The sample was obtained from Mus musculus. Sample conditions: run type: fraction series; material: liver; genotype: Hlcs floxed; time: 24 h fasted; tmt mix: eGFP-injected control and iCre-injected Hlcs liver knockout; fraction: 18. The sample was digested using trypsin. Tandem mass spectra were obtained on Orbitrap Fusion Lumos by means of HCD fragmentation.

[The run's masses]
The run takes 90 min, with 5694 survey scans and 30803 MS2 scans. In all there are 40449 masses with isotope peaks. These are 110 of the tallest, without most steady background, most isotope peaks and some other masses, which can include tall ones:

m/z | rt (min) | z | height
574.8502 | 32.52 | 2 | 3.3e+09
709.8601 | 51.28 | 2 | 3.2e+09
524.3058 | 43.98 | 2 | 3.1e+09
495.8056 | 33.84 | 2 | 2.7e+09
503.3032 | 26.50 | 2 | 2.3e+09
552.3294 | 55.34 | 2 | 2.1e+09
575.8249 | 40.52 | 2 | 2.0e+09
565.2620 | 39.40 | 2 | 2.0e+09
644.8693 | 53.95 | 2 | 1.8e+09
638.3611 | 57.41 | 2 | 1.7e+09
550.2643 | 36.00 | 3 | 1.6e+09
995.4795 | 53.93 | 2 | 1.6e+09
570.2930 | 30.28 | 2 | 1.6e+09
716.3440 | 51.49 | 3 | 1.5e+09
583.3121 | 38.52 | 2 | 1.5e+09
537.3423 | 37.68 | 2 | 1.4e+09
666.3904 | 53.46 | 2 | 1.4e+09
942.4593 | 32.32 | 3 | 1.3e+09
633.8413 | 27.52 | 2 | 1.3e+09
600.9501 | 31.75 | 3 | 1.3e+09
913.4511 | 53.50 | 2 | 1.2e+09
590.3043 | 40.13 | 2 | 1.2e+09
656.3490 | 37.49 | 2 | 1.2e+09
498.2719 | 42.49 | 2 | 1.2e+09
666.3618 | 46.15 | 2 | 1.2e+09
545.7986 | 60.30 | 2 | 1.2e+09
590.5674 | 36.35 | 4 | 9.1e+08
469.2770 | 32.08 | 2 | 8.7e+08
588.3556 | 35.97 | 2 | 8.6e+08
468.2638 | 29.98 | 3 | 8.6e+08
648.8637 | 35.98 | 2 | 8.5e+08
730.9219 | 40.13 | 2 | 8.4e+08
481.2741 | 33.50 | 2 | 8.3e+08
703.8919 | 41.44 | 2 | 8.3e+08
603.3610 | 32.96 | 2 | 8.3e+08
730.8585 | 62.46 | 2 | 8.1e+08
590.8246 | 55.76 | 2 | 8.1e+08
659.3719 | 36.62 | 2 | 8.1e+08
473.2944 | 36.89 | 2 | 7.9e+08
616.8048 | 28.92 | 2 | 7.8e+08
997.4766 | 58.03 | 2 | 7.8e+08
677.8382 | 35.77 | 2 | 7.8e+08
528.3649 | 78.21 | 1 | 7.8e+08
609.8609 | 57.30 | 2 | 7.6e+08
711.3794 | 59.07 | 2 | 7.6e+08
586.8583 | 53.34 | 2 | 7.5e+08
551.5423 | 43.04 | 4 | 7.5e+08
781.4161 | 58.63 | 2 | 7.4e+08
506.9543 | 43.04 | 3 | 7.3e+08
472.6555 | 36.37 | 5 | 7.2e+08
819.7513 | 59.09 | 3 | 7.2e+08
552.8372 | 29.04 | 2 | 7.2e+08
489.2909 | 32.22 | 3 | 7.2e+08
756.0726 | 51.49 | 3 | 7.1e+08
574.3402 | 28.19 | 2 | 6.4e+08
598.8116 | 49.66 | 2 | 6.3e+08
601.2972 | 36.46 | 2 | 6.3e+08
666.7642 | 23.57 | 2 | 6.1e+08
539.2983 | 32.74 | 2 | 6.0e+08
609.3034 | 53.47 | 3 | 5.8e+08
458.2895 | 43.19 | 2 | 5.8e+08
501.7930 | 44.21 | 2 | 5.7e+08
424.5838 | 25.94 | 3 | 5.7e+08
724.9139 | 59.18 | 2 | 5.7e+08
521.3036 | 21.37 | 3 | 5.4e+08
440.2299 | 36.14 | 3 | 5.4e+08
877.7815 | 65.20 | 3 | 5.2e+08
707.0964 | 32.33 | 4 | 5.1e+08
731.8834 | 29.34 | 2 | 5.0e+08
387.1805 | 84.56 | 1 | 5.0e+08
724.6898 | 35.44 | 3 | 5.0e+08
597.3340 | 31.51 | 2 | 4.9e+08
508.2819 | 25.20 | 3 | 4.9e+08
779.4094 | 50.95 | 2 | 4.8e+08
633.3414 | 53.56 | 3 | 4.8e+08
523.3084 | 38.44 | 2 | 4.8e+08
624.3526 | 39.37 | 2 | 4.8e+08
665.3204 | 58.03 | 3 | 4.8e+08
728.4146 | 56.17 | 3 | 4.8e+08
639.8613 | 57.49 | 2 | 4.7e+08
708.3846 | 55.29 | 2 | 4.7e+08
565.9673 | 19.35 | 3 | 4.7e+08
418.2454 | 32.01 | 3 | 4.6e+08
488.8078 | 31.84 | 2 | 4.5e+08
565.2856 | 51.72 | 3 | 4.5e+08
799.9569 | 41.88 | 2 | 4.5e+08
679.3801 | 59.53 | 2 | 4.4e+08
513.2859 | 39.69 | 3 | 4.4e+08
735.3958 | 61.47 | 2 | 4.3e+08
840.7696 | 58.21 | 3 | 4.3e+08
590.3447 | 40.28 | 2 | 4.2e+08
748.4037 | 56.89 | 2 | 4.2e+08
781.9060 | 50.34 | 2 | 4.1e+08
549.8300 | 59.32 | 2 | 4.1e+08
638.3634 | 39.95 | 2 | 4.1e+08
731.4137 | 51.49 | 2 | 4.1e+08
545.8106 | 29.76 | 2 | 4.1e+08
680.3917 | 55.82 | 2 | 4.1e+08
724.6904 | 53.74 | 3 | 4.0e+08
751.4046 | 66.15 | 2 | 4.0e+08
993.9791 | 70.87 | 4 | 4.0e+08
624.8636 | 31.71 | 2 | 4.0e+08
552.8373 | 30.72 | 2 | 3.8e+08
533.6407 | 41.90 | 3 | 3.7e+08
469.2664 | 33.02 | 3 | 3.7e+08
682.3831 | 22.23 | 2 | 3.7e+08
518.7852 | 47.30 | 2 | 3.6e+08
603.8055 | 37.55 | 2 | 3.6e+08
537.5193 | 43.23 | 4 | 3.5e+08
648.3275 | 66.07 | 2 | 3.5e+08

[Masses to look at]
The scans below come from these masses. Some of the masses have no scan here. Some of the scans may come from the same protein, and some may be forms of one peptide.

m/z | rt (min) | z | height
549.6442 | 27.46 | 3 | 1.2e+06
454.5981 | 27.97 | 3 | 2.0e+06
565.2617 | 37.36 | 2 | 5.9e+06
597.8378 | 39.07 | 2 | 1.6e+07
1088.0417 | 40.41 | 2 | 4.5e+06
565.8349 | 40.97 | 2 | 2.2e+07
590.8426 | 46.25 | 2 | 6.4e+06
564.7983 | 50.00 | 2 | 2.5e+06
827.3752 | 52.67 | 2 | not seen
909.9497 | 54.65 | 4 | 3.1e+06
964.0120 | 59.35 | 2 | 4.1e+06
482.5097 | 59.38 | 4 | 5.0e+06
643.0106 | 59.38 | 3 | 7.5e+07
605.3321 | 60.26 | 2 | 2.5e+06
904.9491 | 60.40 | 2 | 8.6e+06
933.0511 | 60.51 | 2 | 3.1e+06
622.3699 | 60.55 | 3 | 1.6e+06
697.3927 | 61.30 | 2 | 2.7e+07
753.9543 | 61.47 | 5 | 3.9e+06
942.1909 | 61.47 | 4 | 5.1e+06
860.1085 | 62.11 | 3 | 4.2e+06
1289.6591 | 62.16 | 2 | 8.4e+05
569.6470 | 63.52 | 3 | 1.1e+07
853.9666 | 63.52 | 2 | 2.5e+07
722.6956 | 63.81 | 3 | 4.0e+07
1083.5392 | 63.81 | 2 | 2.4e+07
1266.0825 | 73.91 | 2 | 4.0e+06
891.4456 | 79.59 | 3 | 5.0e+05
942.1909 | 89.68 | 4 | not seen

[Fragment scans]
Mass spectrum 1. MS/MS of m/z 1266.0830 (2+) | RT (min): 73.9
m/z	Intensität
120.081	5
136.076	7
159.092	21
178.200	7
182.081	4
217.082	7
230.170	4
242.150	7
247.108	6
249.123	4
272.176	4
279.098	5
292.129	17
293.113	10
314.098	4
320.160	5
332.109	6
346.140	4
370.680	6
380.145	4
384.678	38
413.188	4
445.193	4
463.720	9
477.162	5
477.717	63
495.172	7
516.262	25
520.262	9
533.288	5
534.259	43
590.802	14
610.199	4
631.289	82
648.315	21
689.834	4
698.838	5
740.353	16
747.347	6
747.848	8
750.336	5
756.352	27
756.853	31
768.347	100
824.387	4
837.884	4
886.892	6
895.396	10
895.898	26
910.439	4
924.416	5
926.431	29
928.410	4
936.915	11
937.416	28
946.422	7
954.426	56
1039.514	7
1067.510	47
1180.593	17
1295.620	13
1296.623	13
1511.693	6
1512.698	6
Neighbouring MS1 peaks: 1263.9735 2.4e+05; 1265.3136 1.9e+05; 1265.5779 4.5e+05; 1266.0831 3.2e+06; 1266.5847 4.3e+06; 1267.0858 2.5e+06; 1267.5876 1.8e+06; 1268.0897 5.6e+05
Possible peptides: no confident match

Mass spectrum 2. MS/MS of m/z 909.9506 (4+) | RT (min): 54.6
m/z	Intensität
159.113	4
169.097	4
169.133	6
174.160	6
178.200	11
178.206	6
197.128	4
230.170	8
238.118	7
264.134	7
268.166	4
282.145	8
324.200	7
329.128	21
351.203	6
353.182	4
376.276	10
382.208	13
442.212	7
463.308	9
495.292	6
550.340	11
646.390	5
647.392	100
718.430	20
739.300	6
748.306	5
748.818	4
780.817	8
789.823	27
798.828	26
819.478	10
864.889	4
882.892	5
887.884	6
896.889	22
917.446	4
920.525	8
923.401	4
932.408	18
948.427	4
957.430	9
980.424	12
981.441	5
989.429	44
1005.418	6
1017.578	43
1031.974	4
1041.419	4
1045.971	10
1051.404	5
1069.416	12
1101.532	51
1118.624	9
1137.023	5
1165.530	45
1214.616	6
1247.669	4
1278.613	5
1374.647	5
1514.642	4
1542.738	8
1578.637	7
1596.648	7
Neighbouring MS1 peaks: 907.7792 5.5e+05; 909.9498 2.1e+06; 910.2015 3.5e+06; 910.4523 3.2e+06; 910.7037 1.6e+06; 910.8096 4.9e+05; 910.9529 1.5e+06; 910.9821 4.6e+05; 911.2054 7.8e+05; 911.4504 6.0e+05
Possible peptides:
1. EQFM[+15.9949]ENHHPGNSATPVANIISVETPTTAPSSK[+229.1629]	fairly confident, 95%
Annotated peaks: internal AP = 169.10 | internal PV-CO = 169.13 | internal PV = 197.13 | cleaved tag = 230.17 | internal PVA = 268.17 | y4²⁺ = 324.20 | y5-NH3²⁺ = 351.20 | y1 = 376.28 | internal PVAN = 382.21 | y2 = 463.31 | internal PVANI = 495.29 | y3 = 550.34 | y4 = 647.39 | y5 = 718.43 | b13-H2O²⁺ = 739.30 | b13²⁺ = 748.31 | b14-H2O²⁺ = 789.82 | b14²⁺ = 798.83 | y6 = 819.48 | b16-H2O²⁺ = 887.88 | b16²⁺ = 896.89 | y7 = 920.53 | b17-H2O²⁺ = 923.40 | b17²⁺ = 932.41 | b18-H2O²⁺ = 980.42 | b18²⁺ = 989.43 | b8-CH4SO = 1005.42 | y8 = 1017.58 | a8 = 1041.42 | b19²⁺ = 1045.97 | b8-H2O = 1051.40 | b8 = 1069.42 | y9 = 1118.62 | b21-H2O²⁺ = 1137.02 | y10 = 1247.67 | b14-H2O = 1578.64 | b14 = 1596.65

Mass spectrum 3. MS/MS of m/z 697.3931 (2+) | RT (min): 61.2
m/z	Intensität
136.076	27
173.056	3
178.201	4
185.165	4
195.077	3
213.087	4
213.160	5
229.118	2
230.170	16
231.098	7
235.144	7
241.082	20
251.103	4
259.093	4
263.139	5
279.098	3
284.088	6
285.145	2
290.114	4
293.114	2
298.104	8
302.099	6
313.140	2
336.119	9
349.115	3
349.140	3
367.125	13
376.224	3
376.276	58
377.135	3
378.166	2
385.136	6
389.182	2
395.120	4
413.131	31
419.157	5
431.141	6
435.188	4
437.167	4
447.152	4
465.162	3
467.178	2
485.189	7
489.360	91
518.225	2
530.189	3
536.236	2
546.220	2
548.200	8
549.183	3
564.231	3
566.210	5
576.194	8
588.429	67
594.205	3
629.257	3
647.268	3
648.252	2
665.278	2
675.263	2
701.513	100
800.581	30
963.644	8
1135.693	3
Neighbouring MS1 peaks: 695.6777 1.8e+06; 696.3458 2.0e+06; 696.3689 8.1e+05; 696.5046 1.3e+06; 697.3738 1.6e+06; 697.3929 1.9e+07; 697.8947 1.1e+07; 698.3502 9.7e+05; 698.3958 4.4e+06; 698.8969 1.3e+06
Possible peptides:
1. EEGDYVLVLK[+229.1629]	confident, 99%
Annotated peaks: Y immonium = 136.08 | internal GD = 173.06 | internal VL-CO = 185.17 | internal VL = 213.16 | cleaved tag = 230.17 | a2 = 231.10 | internal YV-CO = 235.14 | b2-H2O = 241.08 | internal DY-CO = 251.10 | b2 = 259.09 | internal YV = 263.14 | internal DY = 279.10 | internal EGD-H2O = 284.09 | b3-H2O = 298.10 | internal EGD = 302.10 | internal GDY = 336.12 | internal YVL = 376.22 | y1 = 376.28 | internal DYV = 378.17 | b4-H2O = 413.13 | b4 = 431.14 | internal GDYV = 435.19 | internal EGDY = 465.16 | y2 = 489.36 | a5 = 566.21 | b5-H2O = 576.19 | y3 = 588.43 | b5 = 594.21 | b6-H2O = 675.26 | y4 = 701.51 | y5 = 800.58 | y6 = 963.64 | y8 = 1135.69

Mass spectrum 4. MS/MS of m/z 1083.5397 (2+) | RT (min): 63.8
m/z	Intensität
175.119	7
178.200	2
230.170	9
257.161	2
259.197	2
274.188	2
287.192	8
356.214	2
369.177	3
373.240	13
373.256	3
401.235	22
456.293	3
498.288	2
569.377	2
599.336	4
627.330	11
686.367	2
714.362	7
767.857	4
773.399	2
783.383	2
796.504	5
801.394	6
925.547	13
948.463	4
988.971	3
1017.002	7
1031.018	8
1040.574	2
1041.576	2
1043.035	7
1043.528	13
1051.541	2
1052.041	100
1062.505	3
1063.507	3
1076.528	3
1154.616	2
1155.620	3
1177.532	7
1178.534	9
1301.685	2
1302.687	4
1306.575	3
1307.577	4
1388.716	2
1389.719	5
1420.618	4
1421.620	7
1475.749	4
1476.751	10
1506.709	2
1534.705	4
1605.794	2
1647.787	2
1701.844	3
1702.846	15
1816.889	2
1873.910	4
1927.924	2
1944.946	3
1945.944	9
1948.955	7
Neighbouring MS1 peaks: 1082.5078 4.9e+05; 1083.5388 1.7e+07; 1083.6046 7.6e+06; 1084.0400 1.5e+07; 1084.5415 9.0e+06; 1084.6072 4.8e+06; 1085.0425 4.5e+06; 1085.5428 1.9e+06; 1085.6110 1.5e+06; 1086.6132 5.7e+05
Possible peptides:
1. [+229.1629]-GNPESSFNDENLLM[+15.9949]VVR	confident, 99%
Annotated peaks: y1 = 175.12 | cleaved tag = 230.17 | y2-NH3 = 257.16 | a1 = 259.20 | y2 = 274.19 | b1 = 287.19 | a2 = 373.24 | y3 = 373.26 | b2 = 401.24 | y4-CH4SO = 456.29 | b3 = 498.29 | y5-CH4SO = 569.38 | a4 = 599.34 | b4 = 627.33 | a5 = 686.37 | b5 = 714.36 | a6 = 773.40 | b6-H2O = 783.38 | y7-CH4SO = 796.50 | b6 = 801.39 | y8-CH4SO = 925.55 | b7 = 948.46 | y9-CH4SO = 1040.57 | y9-CH4SO M+1 = 1041.58 | precursor-CH4SO²⁺ = 1051.54 | b8 = 1062.51 | b8 M+1 = 1063.51 | y10-CH4SO = 1154.62 | y10-CH4SO M+1 = 1155.62 | b9 = 1177.53 | b9 M+1 = 1178.53 | y11-CH4SO = 1301.69 | b10 = 1306.58 | b10 M+1 = 1307.58 | y12-CH4SO = 1388.72 | b11 = 1420.62 | b11 M+1 = 1421.62 | y13-CH4SO = 1475.75 | y15-CH4SO = 1701.84

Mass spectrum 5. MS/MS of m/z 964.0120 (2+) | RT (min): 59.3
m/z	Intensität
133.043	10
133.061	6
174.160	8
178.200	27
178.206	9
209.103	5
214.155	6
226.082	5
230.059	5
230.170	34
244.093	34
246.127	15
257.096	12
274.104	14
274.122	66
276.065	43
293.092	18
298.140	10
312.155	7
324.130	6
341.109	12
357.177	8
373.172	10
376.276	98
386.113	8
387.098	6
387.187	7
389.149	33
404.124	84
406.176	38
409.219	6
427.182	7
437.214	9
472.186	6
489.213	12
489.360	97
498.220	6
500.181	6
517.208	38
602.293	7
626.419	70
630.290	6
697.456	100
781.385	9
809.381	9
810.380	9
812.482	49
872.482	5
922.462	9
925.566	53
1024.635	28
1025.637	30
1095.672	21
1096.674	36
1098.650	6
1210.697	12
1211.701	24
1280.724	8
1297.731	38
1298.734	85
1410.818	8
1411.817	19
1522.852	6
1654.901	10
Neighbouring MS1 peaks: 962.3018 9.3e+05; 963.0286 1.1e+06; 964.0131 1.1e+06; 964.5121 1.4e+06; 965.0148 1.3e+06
Possible peptides:
1. IC[+57.0215]DQISDAVLDAHLK[+229.1629]	confident, 99%
Annotated peaks: C(cam) immonium = 133.04 | internal AH = 209.10 | cleaved tag = 230.17 | internal DQ = 244.09 | a2 = 246.13 | internal SDA = 274.10 | b2 = 274.12 | internal C[+57.0215]D = 276.07 | internal DAH = 324.13 | internal DQI = 357.18 | internal SDAV = 373.17 | y1 = 376.28 | internal ISDA = 387.19 | b3 = 389.15 | internal C[+57.0215]DQ = 404.12 | internal LDAH = 437.21 | a4 = 489.21 | y2 = 489.36 | b4-NH3 = 500.18 | b4 = 517.21 | a5 = 602.29 | y3 = 626.42 | b5 = 630.29 | y4 = 697.46 | y5 = 812.48 | y6 = 925.57 | y7 = 1024.64 | y7 M+1 = 1025.64 | y8 = 1095.67 | y9 = 1210.70 | y10 = 1297.73 | y11 = 1410.82

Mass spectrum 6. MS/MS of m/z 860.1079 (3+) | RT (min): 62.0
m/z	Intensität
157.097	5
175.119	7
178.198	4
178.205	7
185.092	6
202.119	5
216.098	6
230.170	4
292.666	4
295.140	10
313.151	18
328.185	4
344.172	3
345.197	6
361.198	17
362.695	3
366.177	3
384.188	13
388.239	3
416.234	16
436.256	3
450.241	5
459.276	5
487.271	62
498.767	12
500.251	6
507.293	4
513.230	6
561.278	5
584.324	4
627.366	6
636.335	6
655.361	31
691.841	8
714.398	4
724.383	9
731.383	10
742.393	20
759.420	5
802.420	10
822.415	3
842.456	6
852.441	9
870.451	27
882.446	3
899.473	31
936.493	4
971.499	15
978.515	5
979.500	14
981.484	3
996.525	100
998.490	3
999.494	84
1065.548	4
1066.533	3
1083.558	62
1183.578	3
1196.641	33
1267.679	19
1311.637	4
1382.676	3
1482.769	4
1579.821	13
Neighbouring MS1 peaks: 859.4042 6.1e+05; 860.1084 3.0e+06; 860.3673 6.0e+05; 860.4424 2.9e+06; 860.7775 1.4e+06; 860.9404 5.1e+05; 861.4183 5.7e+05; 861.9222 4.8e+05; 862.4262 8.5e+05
Possible peptides:
1. [+229.1629]-DAAPASQEPSQALSPPAGLAEWR	confident, 99%
Annotated peaks: internal PS-CO = 157.10 | y1 = 175.12 | internal PS = 185.09 | internal SQ = 216.10 | cleaved tag = 230.17 | internal PSQ-H2O = 295.14 | internal PSQ = 313.15 | y2-NH3 = 344.17 | b1 = 345.20 | y2 = 361.20 | internal PASQ = 384.19 | a2 = 388.24 | b2 = 416.23 | internal PPAGL = 436.26 | y8²⁺ = 450.24 | a3 = 459.28 | b3 = 487.27 | y9²⁺ = 498.77 | internal LAEW = 500.25 | internal PPAGLA = 507.29 | internal PASQE = 513.23 | y4 = 561.28 | b4 = 584.32 | a5 = 627.37 | b5 = 655.36 | a6 = 714.40 | b6-H2O = 724.38 | y6 = 731.38 | b6 = 742.39 | y7 = 802.42 | a7 = 842.46 | b7-H2O = 852.44 | b7 = 870.45 | y8-NH3 = 882.45 | y8 = 899.47 | a8 = 971.50 | y9-H2O = 978.52 | y9-NH3 = 979.50 | b8-H2O = 981.48 | y9 = 996.53 | b8 = 999.49 | y10-H2O = 1065.55 | y10-NH3 = 1066.53 | y10 = 1083.56 | b10 = 1183.58 | y11 = 1196.64 | y12 = 1267.68 | b11 = 1311.64 | b12 = 1382.68 | y14 = 1482.77 | y15 = 1579.82

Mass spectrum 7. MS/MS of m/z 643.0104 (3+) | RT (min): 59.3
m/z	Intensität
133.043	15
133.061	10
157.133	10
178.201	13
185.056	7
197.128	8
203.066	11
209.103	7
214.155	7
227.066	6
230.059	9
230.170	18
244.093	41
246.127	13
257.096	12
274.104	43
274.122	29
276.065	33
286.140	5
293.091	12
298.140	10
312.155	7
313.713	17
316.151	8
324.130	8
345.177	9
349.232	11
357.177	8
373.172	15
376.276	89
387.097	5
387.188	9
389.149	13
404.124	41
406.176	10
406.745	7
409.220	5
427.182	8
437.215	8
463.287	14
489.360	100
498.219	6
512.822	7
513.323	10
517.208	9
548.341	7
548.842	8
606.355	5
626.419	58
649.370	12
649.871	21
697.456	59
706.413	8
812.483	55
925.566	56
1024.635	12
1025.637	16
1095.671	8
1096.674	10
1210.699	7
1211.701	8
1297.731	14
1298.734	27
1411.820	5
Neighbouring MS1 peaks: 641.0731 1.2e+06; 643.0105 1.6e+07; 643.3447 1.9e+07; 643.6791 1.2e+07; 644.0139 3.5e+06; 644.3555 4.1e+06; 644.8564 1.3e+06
The same neutral mass as scan 5, in a different charge state and at about the same time. Shared peaks include scan 5's y3, y4, y5, y6, y7, y8, y9 and y10.
Possible peptides:
1. IC[+57.0215]DQISDAVLDAHLK[+229.1629]	confident, 99%
Annotated peaks: C(cam) immonium = 133.04 | internal SD-H2O = 185.06 | internal SD = 203.07 | internal AH = 209.10 | cleaved tag = 230.17 | internal DQ = 244.09 | a2 = 246.13 | internal SDA = 274.10 | b2 = 274.12 | internal C[+57.0215]D = 276.07 | internal DAV = 286.14 | internal ISD-H2O = 298.14 | y3²⁺ = 313.71 | internal ISD = 316.15 | internal DAH = 324.13 | y4²⁺ = 349.23 | internal DQI = 357.18 | internal SDAV = 373.17 | y1 = 376.28 | internal ISDA = 387.19 | b3 = 389.15 | internal C[+57.0215]DQ = 404.12 | y5²⁺ = 406.75 | internal LDAH = 437.22 | y6²⁺ = 463.29 | y2 = 489.36 | y7²⁺ = 512.82 | b4 = 517.21 | y8²⁺ = 548.34 | y8²⁺ M+1 = 548.84 | y3 = 626.42 | y10²⁺ = 649.37 | y4 = 697.46 | y5 = 812.48 | y6 = 925.57 | y7 = 1024.64 | y7 M+1 = 1025.64 | y8 = 1095.67 | y8 M+1 = 1096.67 | y9 = 1210.70 | y9 M+1 = 1211.70 | y10 = 1297.73

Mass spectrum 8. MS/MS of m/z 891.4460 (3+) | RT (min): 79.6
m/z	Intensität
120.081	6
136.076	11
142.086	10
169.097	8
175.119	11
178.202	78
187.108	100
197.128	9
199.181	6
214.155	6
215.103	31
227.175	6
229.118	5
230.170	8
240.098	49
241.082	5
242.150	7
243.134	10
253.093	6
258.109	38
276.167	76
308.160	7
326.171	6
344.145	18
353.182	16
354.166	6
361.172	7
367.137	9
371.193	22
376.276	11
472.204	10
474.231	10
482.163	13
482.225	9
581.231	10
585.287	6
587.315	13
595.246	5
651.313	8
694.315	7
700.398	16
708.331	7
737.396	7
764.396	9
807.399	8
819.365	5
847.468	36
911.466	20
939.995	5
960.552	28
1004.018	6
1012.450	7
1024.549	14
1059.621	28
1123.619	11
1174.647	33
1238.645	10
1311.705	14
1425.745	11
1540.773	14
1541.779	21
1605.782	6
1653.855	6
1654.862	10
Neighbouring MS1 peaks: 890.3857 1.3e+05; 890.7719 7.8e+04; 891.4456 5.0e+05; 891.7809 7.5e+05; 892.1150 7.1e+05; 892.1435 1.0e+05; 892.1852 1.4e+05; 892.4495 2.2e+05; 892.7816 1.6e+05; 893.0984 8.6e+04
Possible peptides:
1. DVEQLEQLIDNHDVIFLLM[+15.9949]DTR	confident, 99%
Annotated peaks: F immonium = 120.08 | y1 = 175.12 | a2 = 187.11 | b2 = 215.10 | y2 = 276.17 | b3 = 344.15 | internal EQL-H2O = 353.18 | internal DNH = 367.14 | internal EQL = 371.19 | b4 = 472.20 | y4-CH4SO = 474.23 | internal DNHD = 482.16 | b5 = 585.29 | y5-CH4SO = 587.32 | y5 = 651.31 | y6-CH4SO = 700.40 | y6 = 764.40 | y7-CH4SO = 847.47 | y7 = 911.47 | y8-CH4SO = 960.55 | y8 = 1024.55 | y9-CH4SO = 1059.62 | y9 = 1123.62 | y10-CH4SO = 1174.65 | y10 = 1238.65 | y11-CH4SO = 1311.71 | y12-CH4SO = 1425.75 | y13-CH4SO = 1540.77 | y13-CH4SO M+1 = 1541.78 | y14-CH4SO = 1653.86 | y14-CH4SO M+1 = 1654.86

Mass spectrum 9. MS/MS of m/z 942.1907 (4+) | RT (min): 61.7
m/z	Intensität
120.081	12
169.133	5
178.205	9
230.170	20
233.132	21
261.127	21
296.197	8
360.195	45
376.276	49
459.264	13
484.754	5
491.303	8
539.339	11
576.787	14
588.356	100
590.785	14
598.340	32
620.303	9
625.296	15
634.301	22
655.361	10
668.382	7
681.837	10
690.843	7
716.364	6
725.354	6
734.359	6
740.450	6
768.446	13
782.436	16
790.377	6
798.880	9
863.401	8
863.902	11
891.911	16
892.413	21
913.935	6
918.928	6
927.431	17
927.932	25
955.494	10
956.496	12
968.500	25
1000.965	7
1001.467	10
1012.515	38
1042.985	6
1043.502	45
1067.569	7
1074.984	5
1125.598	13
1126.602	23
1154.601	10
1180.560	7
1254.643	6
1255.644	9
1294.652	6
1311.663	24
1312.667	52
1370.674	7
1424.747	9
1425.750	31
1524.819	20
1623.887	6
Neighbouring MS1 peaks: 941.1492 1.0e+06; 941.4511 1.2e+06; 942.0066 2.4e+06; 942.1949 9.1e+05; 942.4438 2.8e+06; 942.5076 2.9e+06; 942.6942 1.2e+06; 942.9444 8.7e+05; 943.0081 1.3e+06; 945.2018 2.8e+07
Possible peptides:
1. [+229.1629]-GPVDGLC[+57.0215]DHSLSEEGAFM[+15.9949]FTSESVGEGHPDK[+229.1629]	confident, 99%
Annotated peaks: F immonium = 120.08 | cleaved tag = 230.17 | y1 = 376.28 | y7²⁺ = 484.75 | y2 = 491.30 | y3 = 588.36 | b9²⁺ = 590.79 | b4 = 598.34 | b10-H2O²⁺ = 625.30 | b10²⁺ = 634.30 | b5 = 655.36 | b11-H2O²⁺ = 681.84 | b11²⁺ = 690.84 | b12-H2O²⁺ = 725.35 | b12²⁺ = 734.36 | a6 = 740.45 | b6 = 768.45 | y5 = 782.44 | b13²⁺ = 798.88 | b14²⁺ = 863.40 | b14²⁺ M+1 = 863.90 | b15²⁺ = 891.91 | b15²⁺ M+1 = 892.41 | b16²⁺ = 927.43 | b16²⁺ M+1 = 927.93 | y7 = 968.50 | b17²⁺ = 1000.97 | b17²⁺ M+1 = 1001.47 | b8 = 1043.50 | y8 = 1067.57 | y9 = 1154.60 | b9 = 1180.56 | y11 = 1370.67

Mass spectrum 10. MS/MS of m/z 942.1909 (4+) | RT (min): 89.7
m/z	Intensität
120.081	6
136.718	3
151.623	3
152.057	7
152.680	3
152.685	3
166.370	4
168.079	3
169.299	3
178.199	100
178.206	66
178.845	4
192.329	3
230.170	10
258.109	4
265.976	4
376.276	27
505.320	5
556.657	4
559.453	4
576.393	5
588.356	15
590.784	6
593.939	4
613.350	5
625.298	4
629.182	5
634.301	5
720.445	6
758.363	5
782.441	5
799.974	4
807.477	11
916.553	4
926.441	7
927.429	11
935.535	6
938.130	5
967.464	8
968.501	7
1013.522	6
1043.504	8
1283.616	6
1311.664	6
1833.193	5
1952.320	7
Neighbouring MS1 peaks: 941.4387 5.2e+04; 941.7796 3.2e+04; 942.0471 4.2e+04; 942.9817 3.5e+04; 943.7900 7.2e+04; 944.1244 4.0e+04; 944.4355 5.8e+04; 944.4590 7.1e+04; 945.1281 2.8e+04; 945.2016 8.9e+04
Same precursor as scan 9, but 28 min later. Shared peaks include that scan's b8, b9²⁺, b10²⁺, b16²⁺, y1, y3, y5 and y7.
Possible peptides:
1. [+229.1629]-GPVDGLC[+57.0215]DHSLSEEGAFM[+15.9949]FTSESVGEGHPDK[+229.1629]	fairly confident, 90%
Annotated peaks: F immonium = 120.08 | cleaved tag = 230.17 | internal EGA = 258.11 | y1 = 376.28 | y3 = 588.36 | b9²⁺ = 590.78 | b10-H2O²⁺ = 625.30 | b10²⁺ = 634.30 | y5 = 782.44 | b16²⁺ = 927.43 | y7 = 968.50 | b8 = 1043.50

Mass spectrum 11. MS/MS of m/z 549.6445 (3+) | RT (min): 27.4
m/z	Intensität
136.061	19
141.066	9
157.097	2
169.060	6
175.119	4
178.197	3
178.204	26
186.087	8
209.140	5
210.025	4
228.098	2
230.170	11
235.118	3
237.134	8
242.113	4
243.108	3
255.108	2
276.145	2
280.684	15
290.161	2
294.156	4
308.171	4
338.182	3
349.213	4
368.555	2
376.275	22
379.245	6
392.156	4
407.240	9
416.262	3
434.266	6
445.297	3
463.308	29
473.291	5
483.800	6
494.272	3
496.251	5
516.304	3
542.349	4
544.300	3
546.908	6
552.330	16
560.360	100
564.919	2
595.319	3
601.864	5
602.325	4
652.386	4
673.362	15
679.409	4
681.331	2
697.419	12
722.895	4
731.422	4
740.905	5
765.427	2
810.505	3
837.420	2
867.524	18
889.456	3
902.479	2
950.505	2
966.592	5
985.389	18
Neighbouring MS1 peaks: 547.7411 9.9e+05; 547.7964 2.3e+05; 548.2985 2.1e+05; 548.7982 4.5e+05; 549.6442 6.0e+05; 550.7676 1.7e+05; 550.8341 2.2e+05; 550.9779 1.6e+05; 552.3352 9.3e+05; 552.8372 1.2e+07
Possible peptides:
1. ANGTTVHVGIHPSK[+229.1629]	confident, 99%
Annotated peaks: internal VG = 157.10 | b2-NH3 = 169.06 | b2 = 186.09 | internal VH-CO = 209.14 | cleaved tag = 230.17 | internal HP = 235.12 | internal VH = 237.13 | b3 = 243.11 | y3²⁺ = 280.68 | internal HVG = 294.16 | internal GIH = 308.17 | internal TVH = 338.18 | y4²⁺ = 349.21 | y1 = 376.28 | internal HVGI = 407.24 | y6²⁺ = 434.27 | y2-H2O = 445.30 | y2 = 463.31 | y7²⁺ = 483.80 | y3-H2O = 542.35 | y8²⁺ = 552.33 | y3 = 560.36 | y9²⁺ = 601.86 | y10²⁺ = 652.39 | y4-H2O = 679.41 | b7 = 681.33 | y4 = 697.42 | y12²⁺ = 731.42 | y5 = 810.51 | b9 = 837.42 | y6 = 867.52 | b10 = 950.51 | y7 = 966.59

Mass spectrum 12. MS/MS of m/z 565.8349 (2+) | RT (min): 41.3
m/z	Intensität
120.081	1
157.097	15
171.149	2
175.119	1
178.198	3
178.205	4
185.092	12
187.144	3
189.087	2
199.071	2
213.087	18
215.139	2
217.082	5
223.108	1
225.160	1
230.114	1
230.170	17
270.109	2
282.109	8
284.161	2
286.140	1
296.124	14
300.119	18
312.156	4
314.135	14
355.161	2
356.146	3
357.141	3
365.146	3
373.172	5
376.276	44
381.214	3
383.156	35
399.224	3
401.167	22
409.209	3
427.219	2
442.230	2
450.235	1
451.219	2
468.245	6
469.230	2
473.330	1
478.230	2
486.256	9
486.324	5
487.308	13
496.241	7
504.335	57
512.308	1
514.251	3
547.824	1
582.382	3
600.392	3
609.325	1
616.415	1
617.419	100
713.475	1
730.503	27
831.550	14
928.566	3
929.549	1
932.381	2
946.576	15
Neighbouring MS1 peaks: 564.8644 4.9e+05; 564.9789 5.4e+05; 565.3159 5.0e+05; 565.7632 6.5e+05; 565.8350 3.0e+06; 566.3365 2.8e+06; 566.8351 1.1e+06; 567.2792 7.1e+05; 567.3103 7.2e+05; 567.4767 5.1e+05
Possible peptides:
1. SPDTILQK[+229.1629]	confident, 99%
Annotated peaks: a2 = 157.10 | b2 = 185.09 | internal TI-CO = 187.14 | internal DT-CO = 189.09 | internal DT-H2O = 199.07 | internal PD = 213.09 | internal TI = 215.14 | internal DT = 217.08 | cleaved tag = 230.17 | b3-H2O = 282.11 | internal PDT-H2O = 296.12 | b3 = 300.12 | internal PDT = 314.14 | a4 = 373.17 | y1 = 376.28 | b4-H2O = 383.16 | b4 = 401.17 | internal PDTI = 427.22 | a5 = 486.26 | y2-H2O = 486.32 | y2-NH3 = 487.31 | b5-H2O = 496.24 | y2 = 504.34 | b5 = 514.25 | y3-NH3 = 600.39 | b6-H2O = 609.33 | y3 = 617.42 | y4-NH3 = 713.48 | y4 = 730.50 | y5 = 831.55 | y6-H2O = 928.57 | y6-NH3 = 929.55 | y6 = 946.58

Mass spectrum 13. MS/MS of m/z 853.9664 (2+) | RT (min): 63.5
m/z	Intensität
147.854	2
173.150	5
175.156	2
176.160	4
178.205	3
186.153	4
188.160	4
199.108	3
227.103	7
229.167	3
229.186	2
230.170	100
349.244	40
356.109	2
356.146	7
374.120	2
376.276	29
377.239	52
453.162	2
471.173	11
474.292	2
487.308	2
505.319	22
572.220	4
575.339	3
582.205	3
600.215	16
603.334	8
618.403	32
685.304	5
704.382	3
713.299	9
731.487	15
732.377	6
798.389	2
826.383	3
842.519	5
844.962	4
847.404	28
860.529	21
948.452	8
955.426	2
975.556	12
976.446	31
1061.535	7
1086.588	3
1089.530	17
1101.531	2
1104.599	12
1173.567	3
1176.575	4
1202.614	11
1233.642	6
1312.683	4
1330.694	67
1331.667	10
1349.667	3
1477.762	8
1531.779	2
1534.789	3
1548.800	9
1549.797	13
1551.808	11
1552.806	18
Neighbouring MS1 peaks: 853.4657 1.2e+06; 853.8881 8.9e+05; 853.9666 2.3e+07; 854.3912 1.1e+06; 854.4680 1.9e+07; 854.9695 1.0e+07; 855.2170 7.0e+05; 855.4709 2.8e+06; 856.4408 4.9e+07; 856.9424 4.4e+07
Possible peptides:
1. [+229.1629]-FPEEDEILEK[+229.1629]	confident, 99%
Annotated peaks: internal PE-CO = 199.11 | internal PE = 227.10 | cleaved tag = 230.17 | a1 = 349.24 | internal EED-H2O = 356.11 | internal PEE = 356.15 | internal EED = 374.12 | y1 = 376.28 | b1 = 377.24 | internal PEED = 471.17 | b2 = 474.29 | y2-H2O = 487.31 | y2 = 505.32 | a3 = 575.34 | internal PEEDE = 600.22 | b3 = 603.33 | y3 = 618.40 | a4 = 704.38 | internal PEEDEI = 713.30 | y4 = 731.49 | b4 = 732.38 | y5-H2O = 842.52 | precursor-H2O²⁺ = 844.96 | b5 = 847.40 | y5 = 860.53 | a6 = 948.45 | y6 = 975.56 | b6 = 976.45 | a7 = 1061.54 | y7-H2O = 1086.59 | b7 = 1089.53 | y7 = 1104.60 | b8 = 1202.61 | y8 = 1233.64 | y9-H2O = 1312.68 | y9 = 1330.69 | b9 = 1331.67

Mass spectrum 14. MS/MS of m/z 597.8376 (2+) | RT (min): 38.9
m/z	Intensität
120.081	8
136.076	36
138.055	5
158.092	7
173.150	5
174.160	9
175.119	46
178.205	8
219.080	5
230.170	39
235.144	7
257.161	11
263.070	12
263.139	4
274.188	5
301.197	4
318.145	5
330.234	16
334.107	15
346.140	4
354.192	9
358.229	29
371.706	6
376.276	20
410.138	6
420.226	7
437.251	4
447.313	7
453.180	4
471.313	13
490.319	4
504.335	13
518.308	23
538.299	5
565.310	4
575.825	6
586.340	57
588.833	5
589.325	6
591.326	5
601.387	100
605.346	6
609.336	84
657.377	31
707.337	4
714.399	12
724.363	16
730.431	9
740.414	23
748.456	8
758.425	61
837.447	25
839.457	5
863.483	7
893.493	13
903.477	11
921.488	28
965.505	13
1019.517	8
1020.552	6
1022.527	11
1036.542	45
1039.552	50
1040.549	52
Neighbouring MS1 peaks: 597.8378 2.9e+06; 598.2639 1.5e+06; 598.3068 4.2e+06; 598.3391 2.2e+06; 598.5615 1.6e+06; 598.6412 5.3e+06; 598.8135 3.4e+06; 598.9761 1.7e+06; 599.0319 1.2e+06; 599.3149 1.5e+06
Possible peptides:
1. [+229.1629]-QIDATYVR	confident, 99%
Annotated peaks: Y immonium = 136.08 | y1-NH3 = 158.09 | y1 = 175.12 | cleaved tag = 230.17 | internal YV-CO = 235.14 | y2-NH3 = 257.16 | internal YV = 263.14 | y2 = 274.19 | a1 = 330.23 | b1 = 358.23 | y3-NH3 = 420.23 | y3 = 437.25 | b2 = 471.31 | y4 = 538.30 | b3 = 586.34 | precursor-H2O²⁺ = 588.83 | precursor-NH3²⁺ = 589.33 | y5-H2O = 591.33 | y5 = 609.34 | b4 = 657.38 | y6-NH3 = 707.34 | y6 = 724.36 | a5 = 730.43 | b5-H2O = 740.41 | b5 = 758.43 | y7 = 837.45 | a6 = 893.49 | b6-H2O = 903.48 | b6 = 921.49 | b7 = 1020.55

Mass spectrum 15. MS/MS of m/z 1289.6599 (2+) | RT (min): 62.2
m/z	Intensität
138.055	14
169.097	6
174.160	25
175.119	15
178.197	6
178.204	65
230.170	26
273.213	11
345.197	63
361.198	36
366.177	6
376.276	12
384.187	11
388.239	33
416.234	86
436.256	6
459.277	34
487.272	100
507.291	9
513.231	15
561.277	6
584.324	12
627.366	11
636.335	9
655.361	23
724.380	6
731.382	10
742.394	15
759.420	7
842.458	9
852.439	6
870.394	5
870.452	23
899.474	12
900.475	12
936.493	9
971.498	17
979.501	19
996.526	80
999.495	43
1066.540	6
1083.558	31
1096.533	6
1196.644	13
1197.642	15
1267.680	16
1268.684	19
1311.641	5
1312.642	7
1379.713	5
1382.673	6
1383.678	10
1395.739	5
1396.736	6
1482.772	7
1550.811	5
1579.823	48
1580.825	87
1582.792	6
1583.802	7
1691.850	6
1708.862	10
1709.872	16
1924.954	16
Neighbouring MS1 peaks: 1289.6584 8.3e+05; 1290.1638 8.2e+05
Same neutral mass as scan 6, in a different charge state and at about the same time. The peaks in common include that scan's y6, y8, y9, y10, y11, y12, y14 and y15.
Possible peptides:
1. [+229.1629]-DAAPASQEPSQALSPPAGLAEWR	confident, 99%
Annotated peaks: internal AP = 169.10 | y1 = 175.12 | cleaved tag = 230.17 | b1 = 345.20 | y2 = 361.20 | internal PASQ = 384.19 | a2 = 388.24 | b2 = 416.23 | internal PPAGL = 436.26 | a3 = 459.28 | b3 = 487.27 | internal PPAGLA = 507.29 | internal PASQE = 513.23 | y4 = 561.28 | b4 = 584.32 | a5 = 627.37 | b5 = 655.36 | b6-H2O = 724.38 | y6 = 731.38 | b6 = 742.39 | a7 = 842.46 | b7-H2O = 852.44 | b7 = 870.45 | y8 = 899.47 | y8 M+1 = 900.48 | a8 = 971.50 | y9-NH3 = 979.50 | y9 = 996.53 | b8 = 999.50 | y10-NH3 = 1066.54 | y10 = 1083.56 | y11 = 1196.64 | y11 M+1 = 1197.64 | y12 = 1267.68 | y12 M+1 = 1268.68 | b11 = 1311.64 | b11 M+1 = 1312.64 | b12 = 1382.67 | y13 = 1395.74 | y13 M+1 = 1396.74 | y14 = 1482.77 | y15 = 1579.82 | y15 M+1 = 1580.83 | b14 = 1582.79 | b14 M+1 = 1583.80 | y16-NH3 = 1691.85 | y16 = 1708.86 | y16 M+1 = 1709.87

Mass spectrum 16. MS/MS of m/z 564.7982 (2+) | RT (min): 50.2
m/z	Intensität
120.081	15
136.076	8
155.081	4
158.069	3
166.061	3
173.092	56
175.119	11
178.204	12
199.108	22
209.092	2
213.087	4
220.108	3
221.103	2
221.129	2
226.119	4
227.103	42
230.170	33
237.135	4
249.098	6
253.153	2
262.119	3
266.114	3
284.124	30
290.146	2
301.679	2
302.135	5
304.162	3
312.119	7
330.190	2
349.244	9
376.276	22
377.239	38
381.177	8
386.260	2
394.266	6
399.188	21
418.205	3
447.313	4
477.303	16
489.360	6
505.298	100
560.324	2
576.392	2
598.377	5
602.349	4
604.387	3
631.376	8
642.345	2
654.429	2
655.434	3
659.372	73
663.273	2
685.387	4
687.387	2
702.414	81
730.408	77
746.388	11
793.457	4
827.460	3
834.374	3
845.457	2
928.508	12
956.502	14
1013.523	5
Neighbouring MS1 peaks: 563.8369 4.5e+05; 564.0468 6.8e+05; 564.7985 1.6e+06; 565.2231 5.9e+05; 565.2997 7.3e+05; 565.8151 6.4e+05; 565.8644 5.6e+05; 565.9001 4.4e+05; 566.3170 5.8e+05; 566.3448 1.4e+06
Possible peptides:
1. [+229.1629]-FQPGAPEGP	confident, 99%
Annotated peaks: F immonium = 120.08 | y2-H2O = 155.08 | y2 = 173.09 | internal PE-CO = 199.11 | internal PE-H2O = 209.09 | internal QP = 226.12 | internal PE = 227.10 | cleaved tag = 230.17 | y3-H2O = 284.12 | y3 = 302.14 | a1 = 349.24 | b1 = 377.24 | y4-H2O = 381.18 | y4 = 399.19 | a2 = 477.30 | b2 = 505.30 | b3 = 602.35 | a4 = 631.38 | b4-NH3 = 642.35 | b4 = 659.37 | a5 = 702.41 | b5 = 730.41 | b6 = 827.46 | a7 = 928.51 | b7 = 956.50 | b8 = 1013.52

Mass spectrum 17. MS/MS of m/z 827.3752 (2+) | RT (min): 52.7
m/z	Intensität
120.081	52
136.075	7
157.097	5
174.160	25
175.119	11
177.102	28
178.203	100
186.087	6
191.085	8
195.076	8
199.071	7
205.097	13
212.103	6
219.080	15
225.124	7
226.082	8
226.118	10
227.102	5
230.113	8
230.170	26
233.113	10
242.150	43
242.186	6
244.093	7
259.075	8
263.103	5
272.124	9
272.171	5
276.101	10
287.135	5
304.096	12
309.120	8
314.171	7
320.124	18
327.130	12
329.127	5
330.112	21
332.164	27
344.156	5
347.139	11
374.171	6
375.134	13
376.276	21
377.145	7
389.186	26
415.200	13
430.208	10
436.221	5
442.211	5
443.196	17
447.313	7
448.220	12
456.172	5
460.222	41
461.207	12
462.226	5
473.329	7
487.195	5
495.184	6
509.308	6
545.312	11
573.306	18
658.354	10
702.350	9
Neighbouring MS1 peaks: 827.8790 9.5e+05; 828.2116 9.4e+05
Possible peptides:
1. LQM[+15.9949]AIENTQGFDGVD	leaning, 75%
Annotated peaks: F immonium = 120.08 | b2-NH3 = 225.12 | y2 = 233.11 | b2 = 242.15 | y3-H2O = 272.12 | internal TQG = 287.14 | internal AIE = 314.17 | internal GFD = 320.12 | internal M[+15.9949]AI = 332.16 | internal NTQ = 344.16 | internal QM[+15.9949]A = 347.14 | internal GFDG = 377.15 | b3 = 389.19 | b4-H2O = 442.21 | b4-NH3 = 443.20 | b4 = 460.22 | internal M[+15.9949]AIE = 461.21 | b5-CH4SO = 509.31 | a5 = 545.31 | b5 = 573.31 | b6 = 702.35

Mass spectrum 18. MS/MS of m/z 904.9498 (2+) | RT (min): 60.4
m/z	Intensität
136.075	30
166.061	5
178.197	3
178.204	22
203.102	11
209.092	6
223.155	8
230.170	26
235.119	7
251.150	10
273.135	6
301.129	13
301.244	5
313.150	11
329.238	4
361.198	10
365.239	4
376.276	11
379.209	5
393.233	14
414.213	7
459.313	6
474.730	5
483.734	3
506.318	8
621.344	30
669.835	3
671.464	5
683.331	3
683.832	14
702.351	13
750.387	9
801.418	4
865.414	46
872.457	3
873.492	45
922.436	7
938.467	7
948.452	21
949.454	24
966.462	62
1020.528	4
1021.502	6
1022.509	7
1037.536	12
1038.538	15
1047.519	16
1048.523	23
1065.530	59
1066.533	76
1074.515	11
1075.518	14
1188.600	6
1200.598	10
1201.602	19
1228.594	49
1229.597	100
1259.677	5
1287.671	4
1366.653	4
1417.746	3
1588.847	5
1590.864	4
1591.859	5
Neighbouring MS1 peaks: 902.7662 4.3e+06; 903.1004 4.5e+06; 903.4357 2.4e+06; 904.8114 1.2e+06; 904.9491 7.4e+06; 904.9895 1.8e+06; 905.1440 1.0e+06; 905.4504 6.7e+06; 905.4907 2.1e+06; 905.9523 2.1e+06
Possible peptides:
1. [+229.1629]-YLDEDTVYHLQPS	confident, 99%
Annotated peaks: Y immonium = 136.08 | y2 = 203.10 | cleaved tag = 230.17 | y3-H2O = 313.15 | a1 = 365.24 | internal HLQ = 379.21 | b1 = 393.23 | internal YHL = 414.21 | b2 = 506.32 | b3 = 621.34 | b9²⁺ = 683.33 | b4 = 750.39 | b5 = 865.41 | a6 = 938.47 | b6-H2O = 948.45 | b6-H2O M+1 = 949.45 | b6 = 966.46 | a7 = 1037.54 | a7 M+1 = 1038.54 | b7-H2O = 1047.52 | b7 = 1065.53 | b7 M+1 = 1066.53 | a8 = 1200.60 | b8 = 1228.59

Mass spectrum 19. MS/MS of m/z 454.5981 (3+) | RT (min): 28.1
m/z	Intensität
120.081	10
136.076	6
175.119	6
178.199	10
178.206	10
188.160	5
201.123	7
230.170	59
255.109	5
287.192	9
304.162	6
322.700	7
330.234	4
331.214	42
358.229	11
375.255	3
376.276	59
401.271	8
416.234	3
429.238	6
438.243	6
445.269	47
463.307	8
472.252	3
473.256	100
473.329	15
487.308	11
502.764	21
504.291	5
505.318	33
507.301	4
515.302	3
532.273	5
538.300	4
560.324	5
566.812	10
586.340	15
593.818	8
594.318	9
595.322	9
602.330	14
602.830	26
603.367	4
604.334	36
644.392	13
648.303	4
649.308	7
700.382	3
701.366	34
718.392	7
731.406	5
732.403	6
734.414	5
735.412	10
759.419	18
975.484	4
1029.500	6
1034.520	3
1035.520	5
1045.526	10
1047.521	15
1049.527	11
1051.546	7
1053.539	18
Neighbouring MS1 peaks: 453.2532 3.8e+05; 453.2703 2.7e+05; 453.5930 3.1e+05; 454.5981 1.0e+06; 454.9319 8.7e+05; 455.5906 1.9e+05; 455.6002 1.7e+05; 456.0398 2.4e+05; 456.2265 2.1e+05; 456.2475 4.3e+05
Possible peptides:
1. [+229.1629]-GADLDREK[+229.1629]	confident, 99%
Annotated peaks: cleaved tag = 230.17 | b1 = 287.19 | y3-NH3²⁺ = 322.70 | a2 = 330.23 | y3²⁺ = 331.21 | b2 = 358.23 | y1 = 376.28 | b6²⁺ = 429.24 | y5²⁺ = 445.27 | b3 = 473.26 | y2-H2O = 487.31 | y2 = 505.32 | y7²⁺ = 538.30 | b4 = 586.34 | y3-NH3 = 644.39 | b5 = 701.37 | y4-NH3 = 759.42

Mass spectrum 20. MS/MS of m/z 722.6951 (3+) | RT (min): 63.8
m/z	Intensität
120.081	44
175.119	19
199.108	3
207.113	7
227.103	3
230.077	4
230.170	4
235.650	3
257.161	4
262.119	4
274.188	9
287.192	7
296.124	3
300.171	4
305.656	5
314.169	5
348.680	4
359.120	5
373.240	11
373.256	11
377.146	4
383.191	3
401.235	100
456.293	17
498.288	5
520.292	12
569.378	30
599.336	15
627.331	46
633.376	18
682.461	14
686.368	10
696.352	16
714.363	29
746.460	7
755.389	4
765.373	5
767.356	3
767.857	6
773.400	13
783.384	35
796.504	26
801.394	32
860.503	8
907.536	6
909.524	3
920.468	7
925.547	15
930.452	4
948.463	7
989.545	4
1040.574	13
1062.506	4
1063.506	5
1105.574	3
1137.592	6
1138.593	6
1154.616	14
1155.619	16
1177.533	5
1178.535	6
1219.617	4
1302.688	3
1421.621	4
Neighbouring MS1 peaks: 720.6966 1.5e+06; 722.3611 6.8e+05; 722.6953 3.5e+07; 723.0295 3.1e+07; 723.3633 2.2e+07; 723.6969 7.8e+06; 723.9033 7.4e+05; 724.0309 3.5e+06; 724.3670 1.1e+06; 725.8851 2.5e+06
Same neutral mass as scan 4, at another charge and at about the same time. Shared peaks include that scan's b5, b6, b7, b8, b9, y1, y2 and y3.
Possible peptides:
1. [+229.1629]-GNPESSFNDENLLM[+15.9949]VVR	confident, 99%
Annotated peaks: F immonium = 120.08 | y1 = 175.12 | internal PE-CO = 199.11 | internal PE = 227.10 | internal ND = 230.08 | cleaved tag = 230.17 | y2-NH3 = 257.16 | internal FN = 262.12 | y2 = 274.19 | b1 = 287.19 | internal NDE = 359.12 | a2 = 373.24 | y3 = 373.26 | internal FND = 377.15 | b2 = 401.24 | y4-CH4SO = 456.29 | b3 = 498.29 | y4 = 520.29 | y5-CH4SO = 569.38 | a4 = 599.34 | b4 = 627.33 | y5 = 633.38 | y6-CH4SO = 682.46 | a5 = 686.37 | b5-H2O = 696.35 | b5 = 714.36 | y6 = 746.46 | a6 = 773.40 | b6-H2O = 783.38 | y7-CH4SO = 796.50 | b6 = 801.39 | y7 = 860.50 | a7 = 920.47 | y8-CH4SO = 925.55 | b7-H2O = 930.45 | b7 = 948.46 | y8 = 989.55 | y9-CH4SO = 1040.57 | b8 = 1062.51 | b8 M+1 = 1063.51 | y10-CH4SO = 1154.62 | y10-CH4SO M+1 = 1155.62 | b9 = 1177.53 | b9 M+1 = 1178.54

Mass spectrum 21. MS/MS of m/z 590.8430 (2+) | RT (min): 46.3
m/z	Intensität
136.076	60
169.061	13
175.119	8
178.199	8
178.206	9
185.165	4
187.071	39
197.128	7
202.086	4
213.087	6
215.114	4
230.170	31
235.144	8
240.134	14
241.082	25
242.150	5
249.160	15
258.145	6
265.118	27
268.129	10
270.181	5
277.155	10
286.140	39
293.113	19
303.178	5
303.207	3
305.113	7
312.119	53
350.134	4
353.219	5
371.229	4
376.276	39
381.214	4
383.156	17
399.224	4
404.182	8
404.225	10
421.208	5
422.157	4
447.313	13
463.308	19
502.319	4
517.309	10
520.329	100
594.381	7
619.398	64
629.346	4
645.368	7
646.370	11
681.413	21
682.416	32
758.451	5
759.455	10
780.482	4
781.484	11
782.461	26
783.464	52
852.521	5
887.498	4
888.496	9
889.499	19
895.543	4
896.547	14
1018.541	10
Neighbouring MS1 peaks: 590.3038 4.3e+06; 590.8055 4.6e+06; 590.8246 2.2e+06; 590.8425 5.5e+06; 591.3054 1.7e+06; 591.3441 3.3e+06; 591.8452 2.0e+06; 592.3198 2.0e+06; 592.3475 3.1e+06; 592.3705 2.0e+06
Possible peptides:
1. EGVLYVGSK[+229.1629]	confident, 99%
Annotated peaks: Y immonium = 136.08 | b2-H2O = 169.06 | b2 = 187.07 | cleaved tag = 230.17 | internal LY-CO = 249.16 | a3 = 258.15 | b3-H2O = 268.13 | internal GVL = 270.18 | internal LY = 277.16 | b3 = 286.14 | a4 = 371.23 | y1 = 376.28 | b4-H2O = 381.21 | b4 = 399.22 | y2 = 463.31 | y3-H2O = 502.32 | y3 = 520.33 | y4 = 619.40 | y5 = 782.46 | y6 = 895.54

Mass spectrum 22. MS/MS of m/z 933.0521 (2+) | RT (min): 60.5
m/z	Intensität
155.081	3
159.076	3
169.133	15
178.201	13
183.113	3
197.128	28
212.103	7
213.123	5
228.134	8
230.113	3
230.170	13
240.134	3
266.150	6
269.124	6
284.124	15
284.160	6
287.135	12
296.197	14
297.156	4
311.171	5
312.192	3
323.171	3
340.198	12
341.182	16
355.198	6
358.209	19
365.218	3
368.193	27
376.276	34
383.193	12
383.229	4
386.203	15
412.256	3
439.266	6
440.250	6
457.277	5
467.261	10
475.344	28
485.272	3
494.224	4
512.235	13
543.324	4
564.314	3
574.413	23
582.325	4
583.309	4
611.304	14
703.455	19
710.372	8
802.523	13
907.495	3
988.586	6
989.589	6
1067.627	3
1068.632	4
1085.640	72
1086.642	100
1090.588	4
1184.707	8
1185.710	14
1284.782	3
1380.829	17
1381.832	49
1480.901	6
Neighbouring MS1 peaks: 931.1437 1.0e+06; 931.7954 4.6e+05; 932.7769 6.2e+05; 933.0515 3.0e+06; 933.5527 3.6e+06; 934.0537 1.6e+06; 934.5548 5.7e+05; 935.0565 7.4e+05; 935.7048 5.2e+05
Possible peptides:
1. GTAGVVPVVPGEVEVVK[+229.1629]	confident, 99%
Annotated peaks: internal PG = 155.08 | b2 = 159.08 | internal VP-CO = 169.13 | internal VP = 197.13 | b3-H2O = 212.10 | internal AGV = 228.13 | b3 = 230.11 | cleaved tag = 230.17 | b4-H2O = 269.12 | internal PGE = 284.12 | b4 = 287.14 | internal VVP = 296.20 | a5 = 358.21 | b5-H2O = 368.19 | y1 = 376.28 | internal VPGE = 383.19 | b5 = 386.20 | a6 = 457.28 | b6-H2O = 467.26 | y2 = 475.34 | b6 = 485.27 | internal PGEVE = 512.24 | y8²⁺ = 543.32 | b7-H2O = 564.31 | y3 = 574.41 | b7 = 582.33 | internal PGEVEV = 611.30 | y4 = 703.46 | y5 = 802.52 | y7 = 988.59 | y7 M+1 = 989.59 | y8-H2O = 1067.63 | y8-H2O M+1 = 1068.63 | y8 = 1085.64 | y9 = 1184.71 | y11 = 1380.83

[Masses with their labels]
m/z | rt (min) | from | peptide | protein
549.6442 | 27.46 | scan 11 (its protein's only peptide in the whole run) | ANGTTVHVGIHPSK[+229.1629] | Rpl26 (rests on one peptide)
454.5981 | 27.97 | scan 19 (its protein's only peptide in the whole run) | [+229.1629]-GADLDREK[+229.1629] | Agap3 (rests on one peptide)
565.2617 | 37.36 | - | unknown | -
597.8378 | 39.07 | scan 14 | [+229.1629]-QIDATYVR | Ppp1r7
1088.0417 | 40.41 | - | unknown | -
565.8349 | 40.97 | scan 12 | SPDTILQK[+229.1629] | Eif2s2
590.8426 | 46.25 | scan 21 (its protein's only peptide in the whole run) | EGVLYVGSK[+229.1629] | Snca (or a close relative) (rests on one peptide)
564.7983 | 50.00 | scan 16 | [+229.1629]-FQPGAPEGP | Mapk3
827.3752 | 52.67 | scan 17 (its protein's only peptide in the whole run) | LQM[+15.9949]AIENTQGFDGVD (uncertain) | Nedd4, if the peptide is right (rests on one peptide)
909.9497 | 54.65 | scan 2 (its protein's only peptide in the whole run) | EQFM[+15.9949]ENHHPGNSATPVANIISVETPTTAPSSK[+229.1629] | Rwdd4 (rests on one peptide)
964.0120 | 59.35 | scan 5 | IC[+57.0215]DQISDAVLDAHLK[+229.1629] | Mat1a
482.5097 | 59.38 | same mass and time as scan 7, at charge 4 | IC[+57.0215]DQISDAVLDAHLK[+229.1629] | Mat1a
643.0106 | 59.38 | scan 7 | IC[+57.0215]DQISDAVLDAHLK[+229.1629] | Mat1a
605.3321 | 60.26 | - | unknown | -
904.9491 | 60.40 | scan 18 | [+229.1629]-YLDEDTVYHLQPS | Mat1a
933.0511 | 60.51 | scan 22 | GTAGVVPVVPGEVEVVK[+229.1629] | Mapk3
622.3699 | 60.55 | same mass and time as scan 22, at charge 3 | GTAGVVPVVPGEVEVVK[+229.1629] | Mapk3
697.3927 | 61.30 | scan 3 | EEGDYVLVLK[+229.1629] | Mlec
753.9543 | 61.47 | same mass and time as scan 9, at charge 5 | [+229.1629]-GPVDGLC[+57.0215]DHSLSEEGAFM[+15.9949]FTSESVGEGHPDK[+229.1629] | Mat1a
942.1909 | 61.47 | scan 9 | [+229.1629]-GPVDGLC[+57.0215]DHSLSEEGAFM[+15.9949]FTSESVGEGHPDK[+229.1629] | Mat1a
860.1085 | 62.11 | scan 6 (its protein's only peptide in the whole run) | [+229.1629]-DAAPASQEPSQALSPPAGLAEWR | Nudt19 (rests on one peptide)
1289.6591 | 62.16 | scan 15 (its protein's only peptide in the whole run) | [+229.1629]-DAAPASQEPSQALSPPAGLAEWR | Nudt19 (rests on one peptide)
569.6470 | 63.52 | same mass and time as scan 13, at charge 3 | [+229.1629]-FPEEDEILEK[+229.1629] | Eif2s2
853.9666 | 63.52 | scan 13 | [+229.1629]-FPEEDEILEK[+229.1629] | Eif2s2
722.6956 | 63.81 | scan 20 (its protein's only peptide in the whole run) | [+229.1629]-GNPESSFNDENLLM[+15.9949]VVR | Cyp2d9 (rests on one peptide)
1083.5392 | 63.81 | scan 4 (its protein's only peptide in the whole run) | [+229.1629]-GNPESSFNDENLLM[+15.9949]VVR | Cyp2d9 (rests on one peptide)
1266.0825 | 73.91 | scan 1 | unknown | -
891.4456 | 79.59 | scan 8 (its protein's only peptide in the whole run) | DVEQLEQLIDNHDVIFLLM[+15.9949]DTR | Atg7 (rests on one peptide)
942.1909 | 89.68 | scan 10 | [+229.1629]-GPVDGLC[+57.0215]DHSLSEEGAFM[+15.9949]FTSESVGEGHPDK[+229.1629] | Mat1a

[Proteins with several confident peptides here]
- Scans 5, 7, 9, 10 and 18: 3 peptides of S-adenosylmethionine synthase isoform type-1 (Mat1a, Q91X83). These scans cover residues 3-48 and 236-248 of its 396 residues.
- Scans 12 and 13: 2 peptides of Eukaryotic translation initiation factor 2 subunit 2 (Eif2s2, Q99L45). These scans cover residues 133-142 and 284-291 of its 331 residues.
- Scans 16 and 22: 2 peptides of Mitogen-activated protein kinase 3 (Mapk3, Q63844). These scans cover residues 17-33 and 372-380 of its 380 residues.